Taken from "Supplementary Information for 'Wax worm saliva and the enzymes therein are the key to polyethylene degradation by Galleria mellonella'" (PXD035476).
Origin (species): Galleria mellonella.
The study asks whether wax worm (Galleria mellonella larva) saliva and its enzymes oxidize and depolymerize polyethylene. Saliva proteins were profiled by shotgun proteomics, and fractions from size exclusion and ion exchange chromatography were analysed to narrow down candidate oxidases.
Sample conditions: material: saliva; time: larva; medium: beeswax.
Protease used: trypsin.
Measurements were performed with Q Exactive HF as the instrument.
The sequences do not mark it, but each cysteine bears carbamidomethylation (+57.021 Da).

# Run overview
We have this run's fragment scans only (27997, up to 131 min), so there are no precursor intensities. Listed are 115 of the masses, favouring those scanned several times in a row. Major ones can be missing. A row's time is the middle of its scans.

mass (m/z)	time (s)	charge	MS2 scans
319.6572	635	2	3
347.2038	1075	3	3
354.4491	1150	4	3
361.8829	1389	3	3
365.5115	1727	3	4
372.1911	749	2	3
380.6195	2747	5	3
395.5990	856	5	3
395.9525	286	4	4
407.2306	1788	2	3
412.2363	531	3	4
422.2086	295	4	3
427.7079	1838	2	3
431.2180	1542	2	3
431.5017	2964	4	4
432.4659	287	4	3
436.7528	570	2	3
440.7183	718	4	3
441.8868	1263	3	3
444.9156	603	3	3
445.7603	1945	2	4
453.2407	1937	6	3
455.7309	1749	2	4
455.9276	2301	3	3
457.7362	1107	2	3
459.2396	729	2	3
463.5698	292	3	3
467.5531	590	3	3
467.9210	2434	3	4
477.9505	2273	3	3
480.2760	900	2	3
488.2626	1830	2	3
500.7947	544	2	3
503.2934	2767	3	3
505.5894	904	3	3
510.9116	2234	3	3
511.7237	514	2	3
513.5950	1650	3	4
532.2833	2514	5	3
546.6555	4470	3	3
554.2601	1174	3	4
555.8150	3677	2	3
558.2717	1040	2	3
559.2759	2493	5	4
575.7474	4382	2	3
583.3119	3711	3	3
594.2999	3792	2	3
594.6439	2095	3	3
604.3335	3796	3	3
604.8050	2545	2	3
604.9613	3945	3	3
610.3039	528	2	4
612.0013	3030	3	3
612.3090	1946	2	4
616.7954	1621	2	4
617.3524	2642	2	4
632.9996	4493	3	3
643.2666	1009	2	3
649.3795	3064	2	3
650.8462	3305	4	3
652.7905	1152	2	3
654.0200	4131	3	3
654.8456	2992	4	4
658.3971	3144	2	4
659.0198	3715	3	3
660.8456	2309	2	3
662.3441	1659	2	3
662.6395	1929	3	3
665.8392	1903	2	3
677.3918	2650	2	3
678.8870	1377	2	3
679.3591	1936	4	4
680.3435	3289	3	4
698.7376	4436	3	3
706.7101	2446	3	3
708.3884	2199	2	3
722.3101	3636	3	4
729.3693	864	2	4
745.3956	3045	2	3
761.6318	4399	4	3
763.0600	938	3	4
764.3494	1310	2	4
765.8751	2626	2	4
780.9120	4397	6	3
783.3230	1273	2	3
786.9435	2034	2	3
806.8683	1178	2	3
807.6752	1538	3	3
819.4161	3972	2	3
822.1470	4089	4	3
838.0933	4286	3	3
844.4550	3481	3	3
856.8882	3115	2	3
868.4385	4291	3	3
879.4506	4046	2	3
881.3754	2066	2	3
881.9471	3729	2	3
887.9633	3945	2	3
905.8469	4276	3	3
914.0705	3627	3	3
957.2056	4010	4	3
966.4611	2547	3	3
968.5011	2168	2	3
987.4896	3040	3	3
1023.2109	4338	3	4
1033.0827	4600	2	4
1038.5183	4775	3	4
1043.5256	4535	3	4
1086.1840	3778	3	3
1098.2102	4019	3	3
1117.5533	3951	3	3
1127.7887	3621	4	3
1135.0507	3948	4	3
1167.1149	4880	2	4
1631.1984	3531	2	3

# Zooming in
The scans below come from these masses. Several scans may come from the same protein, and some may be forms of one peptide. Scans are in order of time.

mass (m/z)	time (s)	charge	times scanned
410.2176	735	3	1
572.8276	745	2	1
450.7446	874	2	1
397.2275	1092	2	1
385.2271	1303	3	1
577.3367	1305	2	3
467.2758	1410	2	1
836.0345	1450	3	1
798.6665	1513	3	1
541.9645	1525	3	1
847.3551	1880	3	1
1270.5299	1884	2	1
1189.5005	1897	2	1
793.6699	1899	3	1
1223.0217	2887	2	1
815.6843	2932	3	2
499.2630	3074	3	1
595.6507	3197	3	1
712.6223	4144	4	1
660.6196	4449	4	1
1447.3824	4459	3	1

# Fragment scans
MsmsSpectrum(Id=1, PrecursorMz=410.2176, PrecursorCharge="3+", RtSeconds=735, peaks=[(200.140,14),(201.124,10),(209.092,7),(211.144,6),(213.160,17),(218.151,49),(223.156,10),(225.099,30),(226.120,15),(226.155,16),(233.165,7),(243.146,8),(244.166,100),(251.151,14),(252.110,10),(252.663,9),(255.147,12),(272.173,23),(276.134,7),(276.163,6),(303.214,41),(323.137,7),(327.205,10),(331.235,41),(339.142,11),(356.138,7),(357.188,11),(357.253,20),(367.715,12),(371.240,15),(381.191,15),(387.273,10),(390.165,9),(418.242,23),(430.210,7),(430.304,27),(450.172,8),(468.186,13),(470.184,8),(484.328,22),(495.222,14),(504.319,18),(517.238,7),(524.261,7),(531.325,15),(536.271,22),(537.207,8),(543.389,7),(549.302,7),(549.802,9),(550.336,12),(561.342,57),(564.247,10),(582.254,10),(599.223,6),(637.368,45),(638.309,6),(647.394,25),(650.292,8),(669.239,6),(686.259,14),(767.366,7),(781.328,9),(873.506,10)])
Rank 1: MSHNESLVLAK [high]
Peaks accounted for:
y2	218.151
y3	331.235
y4	430.304
y5	543.389
y8	873.506
y10 2+	549.302
b3	356.138
b4	470.184
b5	599.223
b6	686.259
y2-H2O	200.140
y2-NH3	201.124
b6-NH3	669.239
b7-H2O	781.328

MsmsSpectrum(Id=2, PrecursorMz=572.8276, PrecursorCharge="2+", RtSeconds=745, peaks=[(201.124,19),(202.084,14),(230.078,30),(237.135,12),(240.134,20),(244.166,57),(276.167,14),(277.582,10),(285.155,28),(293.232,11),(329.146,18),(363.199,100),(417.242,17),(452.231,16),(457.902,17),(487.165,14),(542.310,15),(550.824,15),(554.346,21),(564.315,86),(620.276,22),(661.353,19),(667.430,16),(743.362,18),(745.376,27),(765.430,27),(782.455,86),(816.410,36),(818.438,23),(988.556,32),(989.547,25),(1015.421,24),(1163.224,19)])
Rank 1: RAVLNIDSTR [high]
Peaks accounted for:
y2	276.167
y3	363.199
y7	818.438
y9	988.556
b5	554.346
b6	667.430
b7	782.455
b7-NH3	765.430
prec-NH3 2+	564.315

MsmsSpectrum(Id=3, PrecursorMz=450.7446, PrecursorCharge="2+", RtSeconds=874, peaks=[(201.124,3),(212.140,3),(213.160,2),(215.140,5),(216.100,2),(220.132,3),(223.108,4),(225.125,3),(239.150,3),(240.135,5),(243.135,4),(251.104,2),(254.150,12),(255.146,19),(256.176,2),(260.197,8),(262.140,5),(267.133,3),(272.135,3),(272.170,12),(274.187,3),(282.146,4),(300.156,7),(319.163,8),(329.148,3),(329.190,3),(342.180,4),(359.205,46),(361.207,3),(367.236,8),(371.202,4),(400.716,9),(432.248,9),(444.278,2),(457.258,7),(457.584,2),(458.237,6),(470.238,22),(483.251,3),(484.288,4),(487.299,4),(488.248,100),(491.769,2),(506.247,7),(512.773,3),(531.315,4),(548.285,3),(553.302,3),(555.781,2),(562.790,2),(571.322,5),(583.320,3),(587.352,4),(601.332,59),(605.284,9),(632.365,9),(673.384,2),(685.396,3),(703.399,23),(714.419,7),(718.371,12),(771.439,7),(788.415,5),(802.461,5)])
Rank 1: EGLIESPR [high]
Peaks accounted for:
y2	272.170
y3	359.205
y4	488.248
y5	601.332
y6	714.419
y7	771.439
b3	300.156
y2-NH3	255.146
y3-NH3	342.180
y4-H2O	470.238
y5-H2O	583.320
b3-H2O	282.146
internal-IE-CO	215.140
internal-IE-H2O	225.125
internal-IE	243.135

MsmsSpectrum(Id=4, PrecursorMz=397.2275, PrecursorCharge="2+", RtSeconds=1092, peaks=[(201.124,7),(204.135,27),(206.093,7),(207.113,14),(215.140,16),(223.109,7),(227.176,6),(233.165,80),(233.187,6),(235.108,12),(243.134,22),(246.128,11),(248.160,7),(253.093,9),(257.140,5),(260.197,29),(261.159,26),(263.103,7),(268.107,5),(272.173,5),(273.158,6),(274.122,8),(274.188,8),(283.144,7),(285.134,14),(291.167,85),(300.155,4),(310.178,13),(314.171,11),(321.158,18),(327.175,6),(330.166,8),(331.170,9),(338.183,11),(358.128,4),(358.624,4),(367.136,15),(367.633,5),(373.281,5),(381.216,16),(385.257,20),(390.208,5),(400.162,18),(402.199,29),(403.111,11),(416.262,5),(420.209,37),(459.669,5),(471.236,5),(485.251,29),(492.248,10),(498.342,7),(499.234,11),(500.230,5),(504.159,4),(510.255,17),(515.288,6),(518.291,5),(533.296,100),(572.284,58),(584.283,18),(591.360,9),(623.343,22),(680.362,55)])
Rank 1: LFLESGK [fairly high]
Peaks accounted for:
y2	204.135
y3	291.167
y4	420.209
y5	533.296
y6	680.362
b2	261.159
y3-H2O	273.158
y4-H2O	402.199
y5-H2O	515.288
a2	233.165
internal-LE-CO	215.140
internal-LE	243.134
internal-LES	330.166

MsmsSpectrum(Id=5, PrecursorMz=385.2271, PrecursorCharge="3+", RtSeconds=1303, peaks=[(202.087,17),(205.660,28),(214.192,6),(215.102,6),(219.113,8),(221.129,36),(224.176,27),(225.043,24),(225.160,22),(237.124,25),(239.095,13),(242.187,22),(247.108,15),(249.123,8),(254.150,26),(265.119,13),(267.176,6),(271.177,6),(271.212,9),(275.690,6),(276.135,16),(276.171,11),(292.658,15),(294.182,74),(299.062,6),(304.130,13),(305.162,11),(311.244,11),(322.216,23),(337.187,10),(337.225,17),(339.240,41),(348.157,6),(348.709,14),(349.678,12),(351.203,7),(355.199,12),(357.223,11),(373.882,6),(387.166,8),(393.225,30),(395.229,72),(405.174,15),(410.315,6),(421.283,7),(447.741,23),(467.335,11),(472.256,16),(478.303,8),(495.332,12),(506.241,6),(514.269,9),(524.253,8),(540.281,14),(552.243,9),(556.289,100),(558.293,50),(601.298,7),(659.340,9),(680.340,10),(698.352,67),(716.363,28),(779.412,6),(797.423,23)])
Rank 1: KIPVGTYTFK [high]
Peaks accounted for:
y2	294.182
y3	395.229
y4	558.293
y5	659.340
y6	716.363
b2	242.187
b3	339.240
b5	495.332
y2-H2O	276.171
y4-H2O	540.281
y6-H2O	698.352
y6-H2O 2+	349.678
y7-H2O	797.423
y8-H2O 2+	447.741
b2-H2O	224.176
b2-NH3	225.160
b3-NH3	322.216
b4-NH3	421.283
b5-NH3	478.303
a2	214.192
a3	311.244
a5	467.335
internal-TF-CO	221.129
internal-TY-CO	237.124
internal-TY-H2O	247.108
internal-TF	249.123
internal-PVG	254.150
internal-TY	265.119
internal-PVGT	355.199

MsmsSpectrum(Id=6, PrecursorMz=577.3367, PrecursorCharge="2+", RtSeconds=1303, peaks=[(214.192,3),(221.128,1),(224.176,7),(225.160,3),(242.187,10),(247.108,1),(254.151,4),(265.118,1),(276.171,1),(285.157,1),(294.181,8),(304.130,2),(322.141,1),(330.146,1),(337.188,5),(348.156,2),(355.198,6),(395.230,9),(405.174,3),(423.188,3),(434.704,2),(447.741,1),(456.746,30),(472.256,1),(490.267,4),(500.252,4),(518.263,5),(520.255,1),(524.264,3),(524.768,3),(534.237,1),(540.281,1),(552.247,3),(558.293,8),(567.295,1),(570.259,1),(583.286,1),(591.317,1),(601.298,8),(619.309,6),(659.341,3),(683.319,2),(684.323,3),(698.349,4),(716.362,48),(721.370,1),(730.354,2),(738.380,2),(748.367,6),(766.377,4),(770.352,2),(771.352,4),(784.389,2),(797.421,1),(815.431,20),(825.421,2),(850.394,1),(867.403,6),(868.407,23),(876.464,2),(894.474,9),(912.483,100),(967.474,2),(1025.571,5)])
Same neutral mass as scan 5, at another charge and at about the same time. Recurring here: that scan's b2, y2, y3, y4, y5 and y6.
Rank 1: KIPVGTYTFK [high]
Peaks accounted for:
y2	294.181
y3	395.230
y4	558.293
y5	659.341
y6	716.362
y7	815.431
y8	912.483
y8 2+	456.746
y9	1025.571
b2	242.187
y2-H2O	276.171
y4-H2O	540.281
y6-H2O	698.349
y7-H2O	797.421
y8-H2O	894.474
y8-H2O 2+	447.741
b2-H2O	224.176
b2-NH3	225.160
a2	214.192
internal-TY-H2O	247.108
internal-PVG	254.151
internal-TY	265.118
internal-GTY-H2O	304.130
internal-GTY	322.141
internal-PVGT	355.198
internal-GTYT	423.188
internal-PVGTY	518.263
internal-PVGTYT	619.309

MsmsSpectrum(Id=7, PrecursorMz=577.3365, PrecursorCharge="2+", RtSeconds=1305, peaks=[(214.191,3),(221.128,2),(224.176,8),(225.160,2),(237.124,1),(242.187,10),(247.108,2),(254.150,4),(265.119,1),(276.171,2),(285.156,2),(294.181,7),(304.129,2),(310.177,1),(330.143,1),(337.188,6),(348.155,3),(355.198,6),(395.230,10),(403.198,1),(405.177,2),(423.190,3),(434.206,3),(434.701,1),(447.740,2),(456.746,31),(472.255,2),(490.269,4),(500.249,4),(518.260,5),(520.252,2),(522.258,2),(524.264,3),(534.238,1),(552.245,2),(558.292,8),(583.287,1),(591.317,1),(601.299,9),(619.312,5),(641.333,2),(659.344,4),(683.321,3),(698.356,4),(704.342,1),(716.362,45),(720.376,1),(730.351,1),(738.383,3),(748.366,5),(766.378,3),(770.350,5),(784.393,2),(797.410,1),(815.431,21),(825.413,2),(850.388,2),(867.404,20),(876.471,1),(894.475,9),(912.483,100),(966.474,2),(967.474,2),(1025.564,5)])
Same precursor as scan 6 and at about the same time. Shared peaks include scan 6's y3, y4, y5, y6, y7, y8, y8 2+ and y9.
Rank 1: KIPVGTYTFK [high]
Peaks accounted for:
y2	294.181
y3	395.230
y4	558.292
y5	659.344
y6	716.362
y7	815.431
y8	912.483
y8 2+	456.746
y9	1025.564
b2	242.187
y2-H2O	276.171
y5-H2O	641.333
y6-H2O	698.356
y8-H2O	894.475
y8-H2O 2+	447.740
b2-H2O	224.176
b2-NH3	225.160
a2	214.191
internal-TY-CO	237.124
internal-TY-H2O	247.108
internal-PVG	254.150
internal-TY	265.119
internal-PVGT	355.198
internal-GTYT	423.190
internal-PVGTY	518.260
internal-PVGTYT	619.312

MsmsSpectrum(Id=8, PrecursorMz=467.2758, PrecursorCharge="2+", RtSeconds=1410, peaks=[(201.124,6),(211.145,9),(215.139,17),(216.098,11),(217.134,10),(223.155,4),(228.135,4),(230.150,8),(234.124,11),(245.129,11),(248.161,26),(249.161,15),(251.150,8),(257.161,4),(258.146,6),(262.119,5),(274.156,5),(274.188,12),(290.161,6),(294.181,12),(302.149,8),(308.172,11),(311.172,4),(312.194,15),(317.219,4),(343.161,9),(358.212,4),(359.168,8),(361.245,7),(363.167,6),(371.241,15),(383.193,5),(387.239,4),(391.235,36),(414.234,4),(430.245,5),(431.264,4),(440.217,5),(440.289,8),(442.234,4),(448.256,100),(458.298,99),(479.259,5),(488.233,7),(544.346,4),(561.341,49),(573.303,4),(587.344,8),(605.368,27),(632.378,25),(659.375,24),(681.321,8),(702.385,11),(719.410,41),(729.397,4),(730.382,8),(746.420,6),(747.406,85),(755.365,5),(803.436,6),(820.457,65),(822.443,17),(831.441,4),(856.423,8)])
Rank 1: ITNFPLTK [high]
Peaks accounted for:
y2	248.161
y3	361.245
y4	458.298
y5	605.368
y6	719.410
y7	820.457
b2	215.139
b5	573.303
y2-H2O	230.150
y4-H2O	440.289
y5-H2O 2+	294.181
y6-NH3	702.385
y7-NH3	803.436
b3-H2O	311.172
internal-PLT	312.194
internal-FPL	358.212
internal-TNF	363.167

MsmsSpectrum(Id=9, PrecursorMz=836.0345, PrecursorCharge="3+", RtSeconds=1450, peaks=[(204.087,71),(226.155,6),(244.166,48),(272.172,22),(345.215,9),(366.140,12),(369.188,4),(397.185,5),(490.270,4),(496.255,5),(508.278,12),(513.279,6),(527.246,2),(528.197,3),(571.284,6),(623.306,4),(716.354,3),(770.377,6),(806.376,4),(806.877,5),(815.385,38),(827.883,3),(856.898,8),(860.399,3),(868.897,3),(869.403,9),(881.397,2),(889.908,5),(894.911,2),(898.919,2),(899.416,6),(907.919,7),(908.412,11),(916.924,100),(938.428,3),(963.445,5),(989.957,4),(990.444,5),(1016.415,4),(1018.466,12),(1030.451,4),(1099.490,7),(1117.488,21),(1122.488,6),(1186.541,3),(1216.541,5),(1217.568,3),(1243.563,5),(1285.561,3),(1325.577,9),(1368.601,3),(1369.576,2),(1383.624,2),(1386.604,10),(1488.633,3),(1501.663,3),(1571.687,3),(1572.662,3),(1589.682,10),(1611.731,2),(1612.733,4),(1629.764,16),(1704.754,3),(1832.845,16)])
Rank 1: KGNN(HexNAc2Hex2Fuc1)VSMEFDYTPK [fairly high]
Peaks accounted for:
y2	244.166
y3	345.215
y4	508.278
y5	623.306
y6	770.377
y7	899.416
y8	1030.451
y9	1117.488
y13	1501.663
b5	513.279
b8	860.399
b10	1122.488
b11	1285.561
b12	1386.604
y2-H2O	226.155
y4-H2O	490.270
y7-H2O	881.397
y9-H2O	1099.490
b4-NH3	397.185
b5-NH3	496.255
b9-NH3	990.444
b12-H2O	1368.601
b12-NH3	1369.576
a3	272.172
HexNAc oxonium	204.087
HexHexNAc oxonium	366.140
Hex2HexNAc oxonium	528.197
Y0 2+	815.385
Y1 2+	916.924
Y1+Fuc 2+	989.957
Y2 2+	1018.466
Y0	1629.764
Y1	1832.845

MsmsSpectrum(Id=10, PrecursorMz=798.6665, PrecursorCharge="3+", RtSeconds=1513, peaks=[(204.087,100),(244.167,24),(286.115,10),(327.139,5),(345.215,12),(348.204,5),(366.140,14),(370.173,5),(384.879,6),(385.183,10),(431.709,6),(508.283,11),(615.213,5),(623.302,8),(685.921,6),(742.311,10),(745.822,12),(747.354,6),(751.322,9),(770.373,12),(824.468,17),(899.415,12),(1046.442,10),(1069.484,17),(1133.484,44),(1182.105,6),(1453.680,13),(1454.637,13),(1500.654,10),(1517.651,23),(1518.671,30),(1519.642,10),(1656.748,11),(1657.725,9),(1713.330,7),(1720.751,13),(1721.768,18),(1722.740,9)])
Rank 1: GNNVSM(ox)EFDYTPK with an N-glycan of about 876 Da, composition not settled [fairly high]
Peaks accounted for:
y2	244.167
y3	345.215
y4	508.283
y5	623.302
y6	770.373
y7	899.415
y8	1046.442
y9	1133.484
b3	286.115
b4	385.183
y9-CH4SO	1069.484
HexNAc oxonium	204.087
HexHexNAc oxonium	366.140
Y0	1517.651
Y1	1720.751
Y1 isotope	1721.768

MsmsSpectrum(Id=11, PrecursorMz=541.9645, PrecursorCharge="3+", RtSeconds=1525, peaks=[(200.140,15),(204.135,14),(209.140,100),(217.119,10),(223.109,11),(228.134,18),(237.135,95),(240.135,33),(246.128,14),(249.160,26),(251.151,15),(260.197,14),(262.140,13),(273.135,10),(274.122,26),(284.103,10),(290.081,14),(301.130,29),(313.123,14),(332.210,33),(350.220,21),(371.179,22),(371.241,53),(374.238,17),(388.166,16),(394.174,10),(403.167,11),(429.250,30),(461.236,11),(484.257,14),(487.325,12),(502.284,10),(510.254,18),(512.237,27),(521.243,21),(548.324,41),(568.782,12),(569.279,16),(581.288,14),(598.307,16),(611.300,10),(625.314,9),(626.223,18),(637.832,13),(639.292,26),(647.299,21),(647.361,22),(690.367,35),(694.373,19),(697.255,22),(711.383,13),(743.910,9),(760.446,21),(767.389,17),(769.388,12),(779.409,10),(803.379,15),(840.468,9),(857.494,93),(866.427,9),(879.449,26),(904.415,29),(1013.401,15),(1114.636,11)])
Rank 1: HVLCEKPLCLNLK [high]
Peaks accounted for:
y2	260.197
y3	374.238
y4	487.325
y5	647.361
y6	760.446
y7	857.494
y7 2+	429.250
y9	1114.636
y10 2+	637.832
y11 2+	694.373
y12 2+	743.910
b2	237.135
b3	350.220
b4	510.254
b5	639.292
b6	767.389
b9 2+	569.279
y7-NH3	840.468
b3-H2O	332.210
a2	209.140
a5	611.300
internal-LN-CO	200.140
internal-LN	228.134
internal-LC-CO	246.128
internal-LC	274.122
internal-CE	290.081
internal-CLN	388.166
internal-LCE	403.167
internal-PLCL	484.257
internal-PLCLN	598.307
internal-PLCLNL	711.383

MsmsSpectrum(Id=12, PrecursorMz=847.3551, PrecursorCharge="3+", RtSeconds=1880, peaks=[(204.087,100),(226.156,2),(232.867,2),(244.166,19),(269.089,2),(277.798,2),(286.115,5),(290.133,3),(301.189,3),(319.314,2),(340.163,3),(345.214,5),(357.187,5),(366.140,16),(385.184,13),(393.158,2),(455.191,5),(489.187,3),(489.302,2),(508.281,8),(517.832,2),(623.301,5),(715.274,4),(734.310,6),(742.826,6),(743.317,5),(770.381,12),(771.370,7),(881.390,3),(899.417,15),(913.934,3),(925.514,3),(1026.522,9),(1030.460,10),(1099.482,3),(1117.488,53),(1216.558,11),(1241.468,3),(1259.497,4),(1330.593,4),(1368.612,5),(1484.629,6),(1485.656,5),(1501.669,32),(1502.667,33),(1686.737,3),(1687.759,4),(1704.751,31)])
Rank 1: GNNVSMEFDYTPK with an N-glycan of about 1038 Da, composition not settled [fairly high]
Peaks accounted for:
y2	244.166
y3	345.214
y4	508.281
y5	623.301
y6	770.381
y7	899.417
y8	1030.460
y9	1117.488
y10	1216.558
y11	1330.593
b3	286.115
b4	385.184
y2-H2O	226.156
y9-H2O	1099.482
b3-NH3	269.089
b5-NH3	455.191
b7-NH3	715.274
b11-NH3	1241.468
a4	357.187
HexNAc oxonium	204.087
HexHexNAc oxonium	366.140
Y0	1501.669
Y1	1704.751
Y0 isotope	1502.667

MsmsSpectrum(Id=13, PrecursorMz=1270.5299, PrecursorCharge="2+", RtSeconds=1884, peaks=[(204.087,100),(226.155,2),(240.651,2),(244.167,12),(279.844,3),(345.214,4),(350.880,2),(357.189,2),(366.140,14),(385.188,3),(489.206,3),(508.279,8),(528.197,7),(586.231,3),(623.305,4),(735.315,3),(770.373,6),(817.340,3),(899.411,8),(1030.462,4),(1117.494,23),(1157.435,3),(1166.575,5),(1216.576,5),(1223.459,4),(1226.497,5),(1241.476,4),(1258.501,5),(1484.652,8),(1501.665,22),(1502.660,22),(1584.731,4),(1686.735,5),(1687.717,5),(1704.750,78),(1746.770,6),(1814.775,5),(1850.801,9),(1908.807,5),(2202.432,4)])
Rank 1: GNN(HexNAc2Hex3Fuc1)VSMEFDYTPK [fairly high]
Peaks accounted for:
y2	244.167
y3	345.214
y4	508.279
y5	623.305
y6	770.373
y7	899.411
y8	1030.462
y9	1117.494
y10	1216.576
b4	385.188
b11	1258.501
y2-H2O	226.155
b6-NH3	586.231
b11-NH3	1241.476
a4	357.189
HexNAc oxonium	204.087
HexHexNAc oxonium	366.140
Hex2HexNAc oxonium	528.197
Y0	1501.665
Y1	1704.750
Y1+Fuc	1850.801
Y0 isotope	1502.660

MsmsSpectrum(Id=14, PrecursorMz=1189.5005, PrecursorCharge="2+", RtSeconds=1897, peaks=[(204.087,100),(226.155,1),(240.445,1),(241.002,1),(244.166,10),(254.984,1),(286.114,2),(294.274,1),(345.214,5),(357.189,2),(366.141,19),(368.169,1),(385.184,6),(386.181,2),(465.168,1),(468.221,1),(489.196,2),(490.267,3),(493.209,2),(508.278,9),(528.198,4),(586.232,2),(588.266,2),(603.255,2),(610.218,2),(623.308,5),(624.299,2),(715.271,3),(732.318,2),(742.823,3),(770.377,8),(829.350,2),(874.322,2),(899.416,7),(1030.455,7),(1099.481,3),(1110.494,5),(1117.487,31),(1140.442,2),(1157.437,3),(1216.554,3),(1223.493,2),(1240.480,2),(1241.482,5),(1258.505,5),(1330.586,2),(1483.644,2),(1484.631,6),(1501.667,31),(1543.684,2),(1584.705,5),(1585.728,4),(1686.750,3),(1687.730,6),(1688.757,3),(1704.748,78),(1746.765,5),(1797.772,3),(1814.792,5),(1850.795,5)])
Rank 1: GNN(HexNAc2Hex2Fuc1)VSMEFDYTPK [fairly high]
Peaks accounted for:
y2	244.166
y3	345.214
y4	508.278
y5	623.308
y6	770.377
y7	899.416
y8	1030.455
y9	1117.487
y10	1216.554
y11	1330.586
b3	286.114
b4	385.184
b6	603.255
b11	1258.505
y2-H2O	226.155
y4-H2O	490.267
y9-H2O	1099.481
b6-NH3	586.232
b7-NH3	715.271
b10-NH3	1140.442
b11-NH3	1241.482
a4	357.189
HexNAc oxonium	204.087
HexHexNAc oxonium	366.141
Hex2HexNAc oxonium	528.198
Y0	1501.667
Y1	1704.748
Y1+Fuc	1850.795

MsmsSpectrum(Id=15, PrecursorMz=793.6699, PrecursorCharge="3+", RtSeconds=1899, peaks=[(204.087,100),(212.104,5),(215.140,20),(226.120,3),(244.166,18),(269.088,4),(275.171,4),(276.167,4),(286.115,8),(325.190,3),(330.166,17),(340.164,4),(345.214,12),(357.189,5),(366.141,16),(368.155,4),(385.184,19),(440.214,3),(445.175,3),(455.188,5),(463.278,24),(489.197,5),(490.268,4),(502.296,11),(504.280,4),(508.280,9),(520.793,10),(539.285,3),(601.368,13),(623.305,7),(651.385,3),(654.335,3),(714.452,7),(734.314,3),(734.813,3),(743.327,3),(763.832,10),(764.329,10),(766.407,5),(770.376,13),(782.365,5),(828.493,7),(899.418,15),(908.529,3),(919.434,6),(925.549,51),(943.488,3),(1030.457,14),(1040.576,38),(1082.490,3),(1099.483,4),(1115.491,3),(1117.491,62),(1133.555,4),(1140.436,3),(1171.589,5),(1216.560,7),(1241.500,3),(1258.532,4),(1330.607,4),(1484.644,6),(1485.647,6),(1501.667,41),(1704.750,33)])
Rank 1: GNNVSMEFDYTPK, glycosylated (about 876 Da of glycan, composition uncertain), taking the precursor as the M+1 isotope peak [fairly high]
Peaks accounted for:
y2	244.166
y3	345.214
y4	508.280
y5	623.305
y6	770.376
y7	899.418
y8	1030.457
y9	1117.491
y10	1216.560
y11	1330.607
b3	286.115
b4	385.184
y4-H2O	490.268
y9-H2O	1099.483
b3-NH3	269.088
b4-NH3	368.155
b5-NH3	455.188
b10-NH3	1140.436
a4	357.189
HexNAc oxonium	204.087
HexHexNAc oxonium	366.141
Y0	1501.667
Y1	1704.750

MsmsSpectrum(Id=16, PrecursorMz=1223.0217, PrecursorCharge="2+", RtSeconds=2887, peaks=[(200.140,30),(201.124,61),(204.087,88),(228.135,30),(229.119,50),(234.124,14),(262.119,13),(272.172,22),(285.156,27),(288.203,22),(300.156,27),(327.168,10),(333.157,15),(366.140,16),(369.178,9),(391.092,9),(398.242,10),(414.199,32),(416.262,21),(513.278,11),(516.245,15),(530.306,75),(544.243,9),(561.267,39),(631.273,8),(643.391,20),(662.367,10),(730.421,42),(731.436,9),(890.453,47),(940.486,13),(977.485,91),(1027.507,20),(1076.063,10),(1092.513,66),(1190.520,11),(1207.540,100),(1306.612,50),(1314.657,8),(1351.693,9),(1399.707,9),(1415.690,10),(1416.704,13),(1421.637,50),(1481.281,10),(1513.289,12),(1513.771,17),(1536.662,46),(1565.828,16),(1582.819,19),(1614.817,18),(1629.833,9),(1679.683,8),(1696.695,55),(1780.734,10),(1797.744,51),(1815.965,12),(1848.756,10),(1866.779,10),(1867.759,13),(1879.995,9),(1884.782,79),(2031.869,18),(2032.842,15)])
Rank 1: DIANFSTCDDVDDSCSINQLR [high]
Peaks accounted for:
y2	288.203
y3	416.262
y4	530.306
y5	643.391
y6	730.421
y7	890.453
y8	977.485
y9	1092.513
y10	1207.540
y11	1306.612
y12	1421.637
y13	1536.662
y14	1696.695
y15	1797.744
y16	1884.782
b2	229.119
b3	300.156
b4	414.199
b5	561.267
y4-NH3	513.278
y10-NH3	1190.520
y16-H2O	1866.779
y16-NH3	1867.759
b5-NH3	544.243
b6-NH3	631.273
a2	201.124
internal-IN-CO	200.140
internal-IN	228.135
internal-NF-CO	234.124
internal-NF	262.119
internal-ANF	333.157
internal-CDD	391.092

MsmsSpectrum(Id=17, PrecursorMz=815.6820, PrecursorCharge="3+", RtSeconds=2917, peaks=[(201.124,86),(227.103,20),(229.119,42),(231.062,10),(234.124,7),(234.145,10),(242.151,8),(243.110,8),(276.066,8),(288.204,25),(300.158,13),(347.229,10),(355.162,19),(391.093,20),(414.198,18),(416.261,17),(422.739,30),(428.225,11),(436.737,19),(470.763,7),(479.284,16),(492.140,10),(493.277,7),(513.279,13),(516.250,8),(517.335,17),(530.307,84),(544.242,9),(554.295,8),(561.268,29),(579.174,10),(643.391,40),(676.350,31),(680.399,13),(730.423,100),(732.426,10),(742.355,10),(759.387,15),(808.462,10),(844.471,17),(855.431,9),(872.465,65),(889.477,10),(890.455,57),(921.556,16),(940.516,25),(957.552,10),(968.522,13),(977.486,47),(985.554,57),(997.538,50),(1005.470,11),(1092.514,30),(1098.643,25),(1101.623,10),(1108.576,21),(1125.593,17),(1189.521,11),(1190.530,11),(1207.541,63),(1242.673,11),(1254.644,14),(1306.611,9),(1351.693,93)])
The same neutral mass as scan 16, in a different charge state. Shared peaks include scan 16's y4, y5, y6, y7, y8, y9, y10 and y11.
Rank 1: DIANFSTCDDVDDSCSINQLR [high]
Peaks accounted for:
y2	288.204
y3	416.261
y4	530.307
y5	643.391
y6	730.423
y7	890.455
y8	977.486
y9	1092.514
y10	1207.541
y11	1306.611
b2	229.119
b3	300.158
b4	414.198
b5	561.268
y4-NH3	513.279
y10-H2O	1189.521
b5-NH3	544.242
a2	201.124
internal-DD	231.062
internal-QL	242.151
internal-NQ	243.110
internal-CD	276.066
internal-CDD	391.093
internal-TCDD	492.140
y10-H2O isotope	1190.530

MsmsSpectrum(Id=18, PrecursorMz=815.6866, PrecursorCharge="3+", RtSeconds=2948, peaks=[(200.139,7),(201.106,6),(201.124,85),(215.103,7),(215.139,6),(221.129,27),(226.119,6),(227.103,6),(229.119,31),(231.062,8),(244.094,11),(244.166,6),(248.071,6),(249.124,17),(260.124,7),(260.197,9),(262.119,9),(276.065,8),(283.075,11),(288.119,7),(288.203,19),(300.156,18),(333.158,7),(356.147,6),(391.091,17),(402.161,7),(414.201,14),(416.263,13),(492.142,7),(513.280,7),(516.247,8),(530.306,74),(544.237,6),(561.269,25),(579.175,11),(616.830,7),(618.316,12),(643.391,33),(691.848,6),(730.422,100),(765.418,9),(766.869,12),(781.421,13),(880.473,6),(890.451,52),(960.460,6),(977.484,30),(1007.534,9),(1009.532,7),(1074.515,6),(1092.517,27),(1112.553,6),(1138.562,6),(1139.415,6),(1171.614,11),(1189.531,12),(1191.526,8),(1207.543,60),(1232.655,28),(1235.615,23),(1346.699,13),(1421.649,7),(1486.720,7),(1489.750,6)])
Same neutral mass as scan 16, at another charge. Shared peaks include that scan's y4, y5, y6, y7, y8, y9, y10 and y12.
Rank 1: DIANFSTCDDVDDSCSINQLR [high]
Peaks accounted for:
y2	288.203
y3	416.263
y4	530.306
y5	643.391
y6	730.422
y7	890.451
y8	977.484
y9	1092.517
y10	1207.543
y12	1421.649
b2	229.119
b3	300.156
b4	414.201
b5	561.269
y4-NH3	513.280
y8-NH3	960.460
y9-H2O	1074.515
y10-H2O	1189.531
b5-NH3	544.237
a2	201.124
internal-DV	215.103
internal-DD	231.062
internal-SC	248.071
internal-NF	262.119
internal-CD	276.065
internal-ANF	333.158
internal-CDD	391.091
internal-TCDD	492.142

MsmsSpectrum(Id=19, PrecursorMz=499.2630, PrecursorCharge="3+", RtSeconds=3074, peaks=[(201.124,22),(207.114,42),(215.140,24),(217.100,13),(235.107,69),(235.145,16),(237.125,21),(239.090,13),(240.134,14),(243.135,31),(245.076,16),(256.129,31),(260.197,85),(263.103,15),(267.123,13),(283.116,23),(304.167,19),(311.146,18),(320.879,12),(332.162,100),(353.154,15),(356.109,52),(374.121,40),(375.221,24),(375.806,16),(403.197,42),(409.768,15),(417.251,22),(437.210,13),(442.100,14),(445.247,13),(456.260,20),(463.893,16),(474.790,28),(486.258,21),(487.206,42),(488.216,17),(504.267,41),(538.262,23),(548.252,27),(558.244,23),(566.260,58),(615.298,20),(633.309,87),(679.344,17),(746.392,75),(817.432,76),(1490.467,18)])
Rank 1: FSPAYIALEEDIK [high]
Peaks accounted for:
y2	260.197
y3	375.221
y4	504.267
y5	633.309
y6	746.392
y7	817.432
b2	235.107
b3	332.162
b4	403.197
b5	566.260
b6	679.344
y4-H2O	486.258
y5-H2O	615.298
b2-H2O	217.100
b5-H2O	548.252
a2	207.114
a3	304.167
a5	538.262
internal-LE-CO	215.140
internal-LE	243.135
internal-ED	245.076
internal-SPA	256.129
internal-EED-H2O	356.109
internal-EED	374.121
internal-PAYI	445.247
internal-LEED	487.206

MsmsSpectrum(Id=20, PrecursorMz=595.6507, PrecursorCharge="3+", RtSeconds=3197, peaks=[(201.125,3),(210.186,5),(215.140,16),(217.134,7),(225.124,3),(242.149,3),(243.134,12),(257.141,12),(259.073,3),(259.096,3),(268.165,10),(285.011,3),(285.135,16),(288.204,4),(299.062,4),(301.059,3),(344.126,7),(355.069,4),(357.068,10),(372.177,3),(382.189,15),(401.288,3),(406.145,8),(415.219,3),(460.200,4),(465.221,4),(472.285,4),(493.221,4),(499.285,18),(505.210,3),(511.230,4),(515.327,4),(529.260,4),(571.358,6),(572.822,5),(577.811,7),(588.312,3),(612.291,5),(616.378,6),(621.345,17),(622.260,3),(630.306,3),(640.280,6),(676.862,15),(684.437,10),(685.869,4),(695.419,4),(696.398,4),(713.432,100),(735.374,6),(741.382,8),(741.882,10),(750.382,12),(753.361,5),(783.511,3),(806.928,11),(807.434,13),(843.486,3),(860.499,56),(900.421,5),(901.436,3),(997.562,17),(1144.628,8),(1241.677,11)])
Rank 1: ATLEEPFHFPTNLIR [high]
Peaks accounted for:
y2	288.204
y3	401.288
y4	515.327
y5	616.378
y6	713.432
y7	860.499
y8	997.562
y8 2+	499.285
y9	1144.628
y9 2+	572.822
y10	1241.677
y10 2+	621.345
y11 2+	685.869
y12 2+	750.382
y13 2+	806.928
b4	415.219
y6-H2O	695.419
y6-NH3	696.398
y11-H2O 2+	676.862
y12-H2O 2+	741.382
y12-NH3 2+	741.882
b3-H2O	268.165
internal-TL	215.140
internal-LE-H2O	225.124
internal-LE	243.134
internal-FH-CO	257.141
internal-FH	285.135
internal-LEE	372.177
internal-PFH	382.189
internal-EPFH	511.230
internal-PFHF	529.260
y13 2+ isotope	807.434

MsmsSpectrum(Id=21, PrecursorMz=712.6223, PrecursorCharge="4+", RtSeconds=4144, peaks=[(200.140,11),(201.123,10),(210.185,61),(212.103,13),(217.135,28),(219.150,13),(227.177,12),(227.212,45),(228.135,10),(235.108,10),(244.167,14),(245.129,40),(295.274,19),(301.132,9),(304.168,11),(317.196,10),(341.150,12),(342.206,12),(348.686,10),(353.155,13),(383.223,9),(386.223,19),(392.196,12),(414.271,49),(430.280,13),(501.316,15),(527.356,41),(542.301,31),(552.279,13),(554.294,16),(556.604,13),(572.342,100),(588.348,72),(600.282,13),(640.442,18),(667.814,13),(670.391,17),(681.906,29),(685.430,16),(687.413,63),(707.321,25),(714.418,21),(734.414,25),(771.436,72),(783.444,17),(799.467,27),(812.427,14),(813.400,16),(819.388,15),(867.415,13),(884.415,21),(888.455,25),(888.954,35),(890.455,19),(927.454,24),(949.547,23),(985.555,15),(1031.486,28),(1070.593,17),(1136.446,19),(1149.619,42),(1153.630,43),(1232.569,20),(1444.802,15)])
Rank 1: ISHDFVNAFNSFPNKVDQVVSAIAAR with an M+1 precursor [fairly high]
Peaks accounted for:
y3	317.196
y4	430.280
y5	501.316
y6	588.348
y7	687.413
y14 2+	734.414
b2	201.123
b5	600.282
b7	813.400
b8	884.415
b9	1031.486
b11	1232.569
y7-NH3	670.391
b8-NH3	867.415
internal-PNKVD	554.294

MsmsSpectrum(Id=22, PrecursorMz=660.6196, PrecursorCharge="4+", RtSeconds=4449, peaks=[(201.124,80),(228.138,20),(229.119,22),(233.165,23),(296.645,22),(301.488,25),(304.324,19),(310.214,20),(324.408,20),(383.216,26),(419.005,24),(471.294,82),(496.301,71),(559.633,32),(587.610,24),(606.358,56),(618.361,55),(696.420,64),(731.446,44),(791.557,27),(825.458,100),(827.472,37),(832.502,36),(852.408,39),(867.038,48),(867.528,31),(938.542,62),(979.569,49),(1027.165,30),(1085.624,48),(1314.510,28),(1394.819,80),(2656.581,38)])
Rank 1: ISTTNFQDPIKPVIFIESLLHAR [fairly high]
Peaks accounted for:
y3	383.216
y4	496.301
y6	696.420
y7	825.458
y8	938.542
y9	1085.624
y12	1394.819
y15 2+	867.038
b2	201.124
y17-H2O 2+	979.569
internal-PVI	310.214

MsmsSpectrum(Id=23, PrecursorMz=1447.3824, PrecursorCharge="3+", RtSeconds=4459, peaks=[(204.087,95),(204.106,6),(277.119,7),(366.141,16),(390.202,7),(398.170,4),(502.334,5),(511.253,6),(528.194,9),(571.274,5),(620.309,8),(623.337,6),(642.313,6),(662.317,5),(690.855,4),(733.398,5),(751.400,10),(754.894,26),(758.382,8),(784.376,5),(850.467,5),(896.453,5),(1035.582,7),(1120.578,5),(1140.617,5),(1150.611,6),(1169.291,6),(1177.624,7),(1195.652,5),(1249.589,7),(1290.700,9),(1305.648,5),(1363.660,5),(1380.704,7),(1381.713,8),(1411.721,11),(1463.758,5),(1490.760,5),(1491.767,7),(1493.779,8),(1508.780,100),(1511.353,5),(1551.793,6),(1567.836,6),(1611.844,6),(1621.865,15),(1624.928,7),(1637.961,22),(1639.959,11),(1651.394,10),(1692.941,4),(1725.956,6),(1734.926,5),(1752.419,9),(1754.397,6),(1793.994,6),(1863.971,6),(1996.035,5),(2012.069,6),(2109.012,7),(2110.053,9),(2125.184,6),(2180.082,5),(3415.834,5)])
Rank 1: none found

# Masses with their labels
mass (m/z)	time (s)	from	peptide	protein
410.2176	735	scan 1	MSHNESLVLAK	Trans-1,2-dihydrobenzene-1,2-diol dehydrogenase (A0A6J1WZW5)
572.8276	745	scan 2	RAVLNIDSTR	Trans-1,2-dihydrobenzene-1,2-diol dehydrogenase (A0A6J1WZW5)
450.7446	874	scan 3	EGLIESPR	Trans-1,2-dihydrobenzene-1,2-diol dehydrogenase (A0A6J1WZW5)
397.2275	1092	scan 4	LFLESGK	Trans-1,2-dihydrobenzene-1,2-diol dehydrogenase (A0A6J1WZW5)
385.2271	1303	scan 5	KIPVGTYTFK	MD-2-related lipid-recognition protein-like (A0A6J1WFM3)
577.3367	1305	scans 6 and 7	KIPVGTYTFK	MD-2-related lipid-recognition protein-like (A0A6J1WFM3)
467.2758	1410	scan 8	ITNFPLTK	Trans-1,2-dihydrobenzene-1,2-diol dehydrogenase (A0A6J1WZW5)
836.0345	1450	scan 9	KGNN(HexNAc2Hex2Fuc1)VSMEFDYTPK	MD-2-related lipid-recognition protein-like (A0A6J1WFM3)
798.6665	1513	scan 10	GNNVSM(ox)EFDYTPK with an N-glycan of about 876 Da, composition not settled	MD-2-related lipid-recognition protein-like (A0A6J1WFM3)
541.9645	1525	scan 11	HVLCEKPLCLNLK	Trans-1,2-dihydrobenzene-1,2-diol dehydrogenase (A0A6J1WZW5)
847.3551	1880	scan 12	GNNVSMEFDYTPK, glycosylated (about 1038 Da of glycan, composition uncertain)	MD-2-related lipid-recognition protein-like (A0A6J1WFM3)
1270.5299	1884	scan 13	GNN(HexNAc2Hex3Fuc1)VSMEFDYTPK	MD-2-related lipid-recognition protein-like (A0A6J1WFM3)
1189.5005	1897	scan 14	GNN(HexNAc2Hex2Fuc1)VSMEFDYTPK	MD-2-related lipid-recognition protein-like (A0A6J1WFM3)
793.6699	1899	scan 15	GNNVSMEFDYTPK, glycosylated (about 876 Da of glycan, composition uncertain), taking the precursor as the M+1 isotope peak	MD-2-related lipid-recognition protein-like (A0A6J1WFM3)
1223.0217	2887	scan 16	DIANFSTCDDVDDSCSINQLR	MD-2-related lipid-recognition protein-like (A0A6J1WFM3)
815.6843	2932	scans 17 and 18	DIANFSTCDDVDDSCSINQLR	MD-2-related lipid-recognition protein-like (A0A6J1WFM3)
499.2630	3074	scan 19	FSPAYIALEEDIK	Trans-1,2-dihydrobenzene-1,2-diol dehydrogenase (A0A6J1WZW5)
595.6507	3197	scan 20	ATLEEPFHFPTNLIR	Trans-1,2-dihydrobenzene-1,2-diol dehydrogenase (A0A6J1WZW5)
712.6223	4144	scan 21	ISHDFVNAFNSFPNKVDQVVSAIAAR with an M+1 precursor	Trans-1,2-dihydrobenzene-1,2-diol dehydrogenase (A0A6J1WZW5)
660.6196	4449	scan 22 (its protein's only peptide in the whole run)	ISTTNFQDPIKPVIFIESLLHAR	Carboxypeptidase B-like (A0ABM3MEZ5) (rests on one peptide)
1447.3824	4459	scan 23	unlabelled	-

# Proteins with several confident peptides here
- Scans 1, 2, 3, 4, 8, 11, 19, 20 and 21: 9 peptides of Trans-1,2-dihydrobenzene-1,2-diol dehydrogenase (LOC113518095, A0A6J1WZW5). These scans cover residues 13-38, 86-105, 129-141, 223-232, 247-261, 266-273 and 299-317 of its 338 residues.
- Scans 5, 6, 7, 9, 10, 12, 13, 14, 15, 16, 17 and 18: 4 peptides of MD-2-related lipid-recognition protein-like (LOC113512908, A0A6J1WFM3). These scans cover residues 20-40, 54-67 and 119-128 of its 151 residues.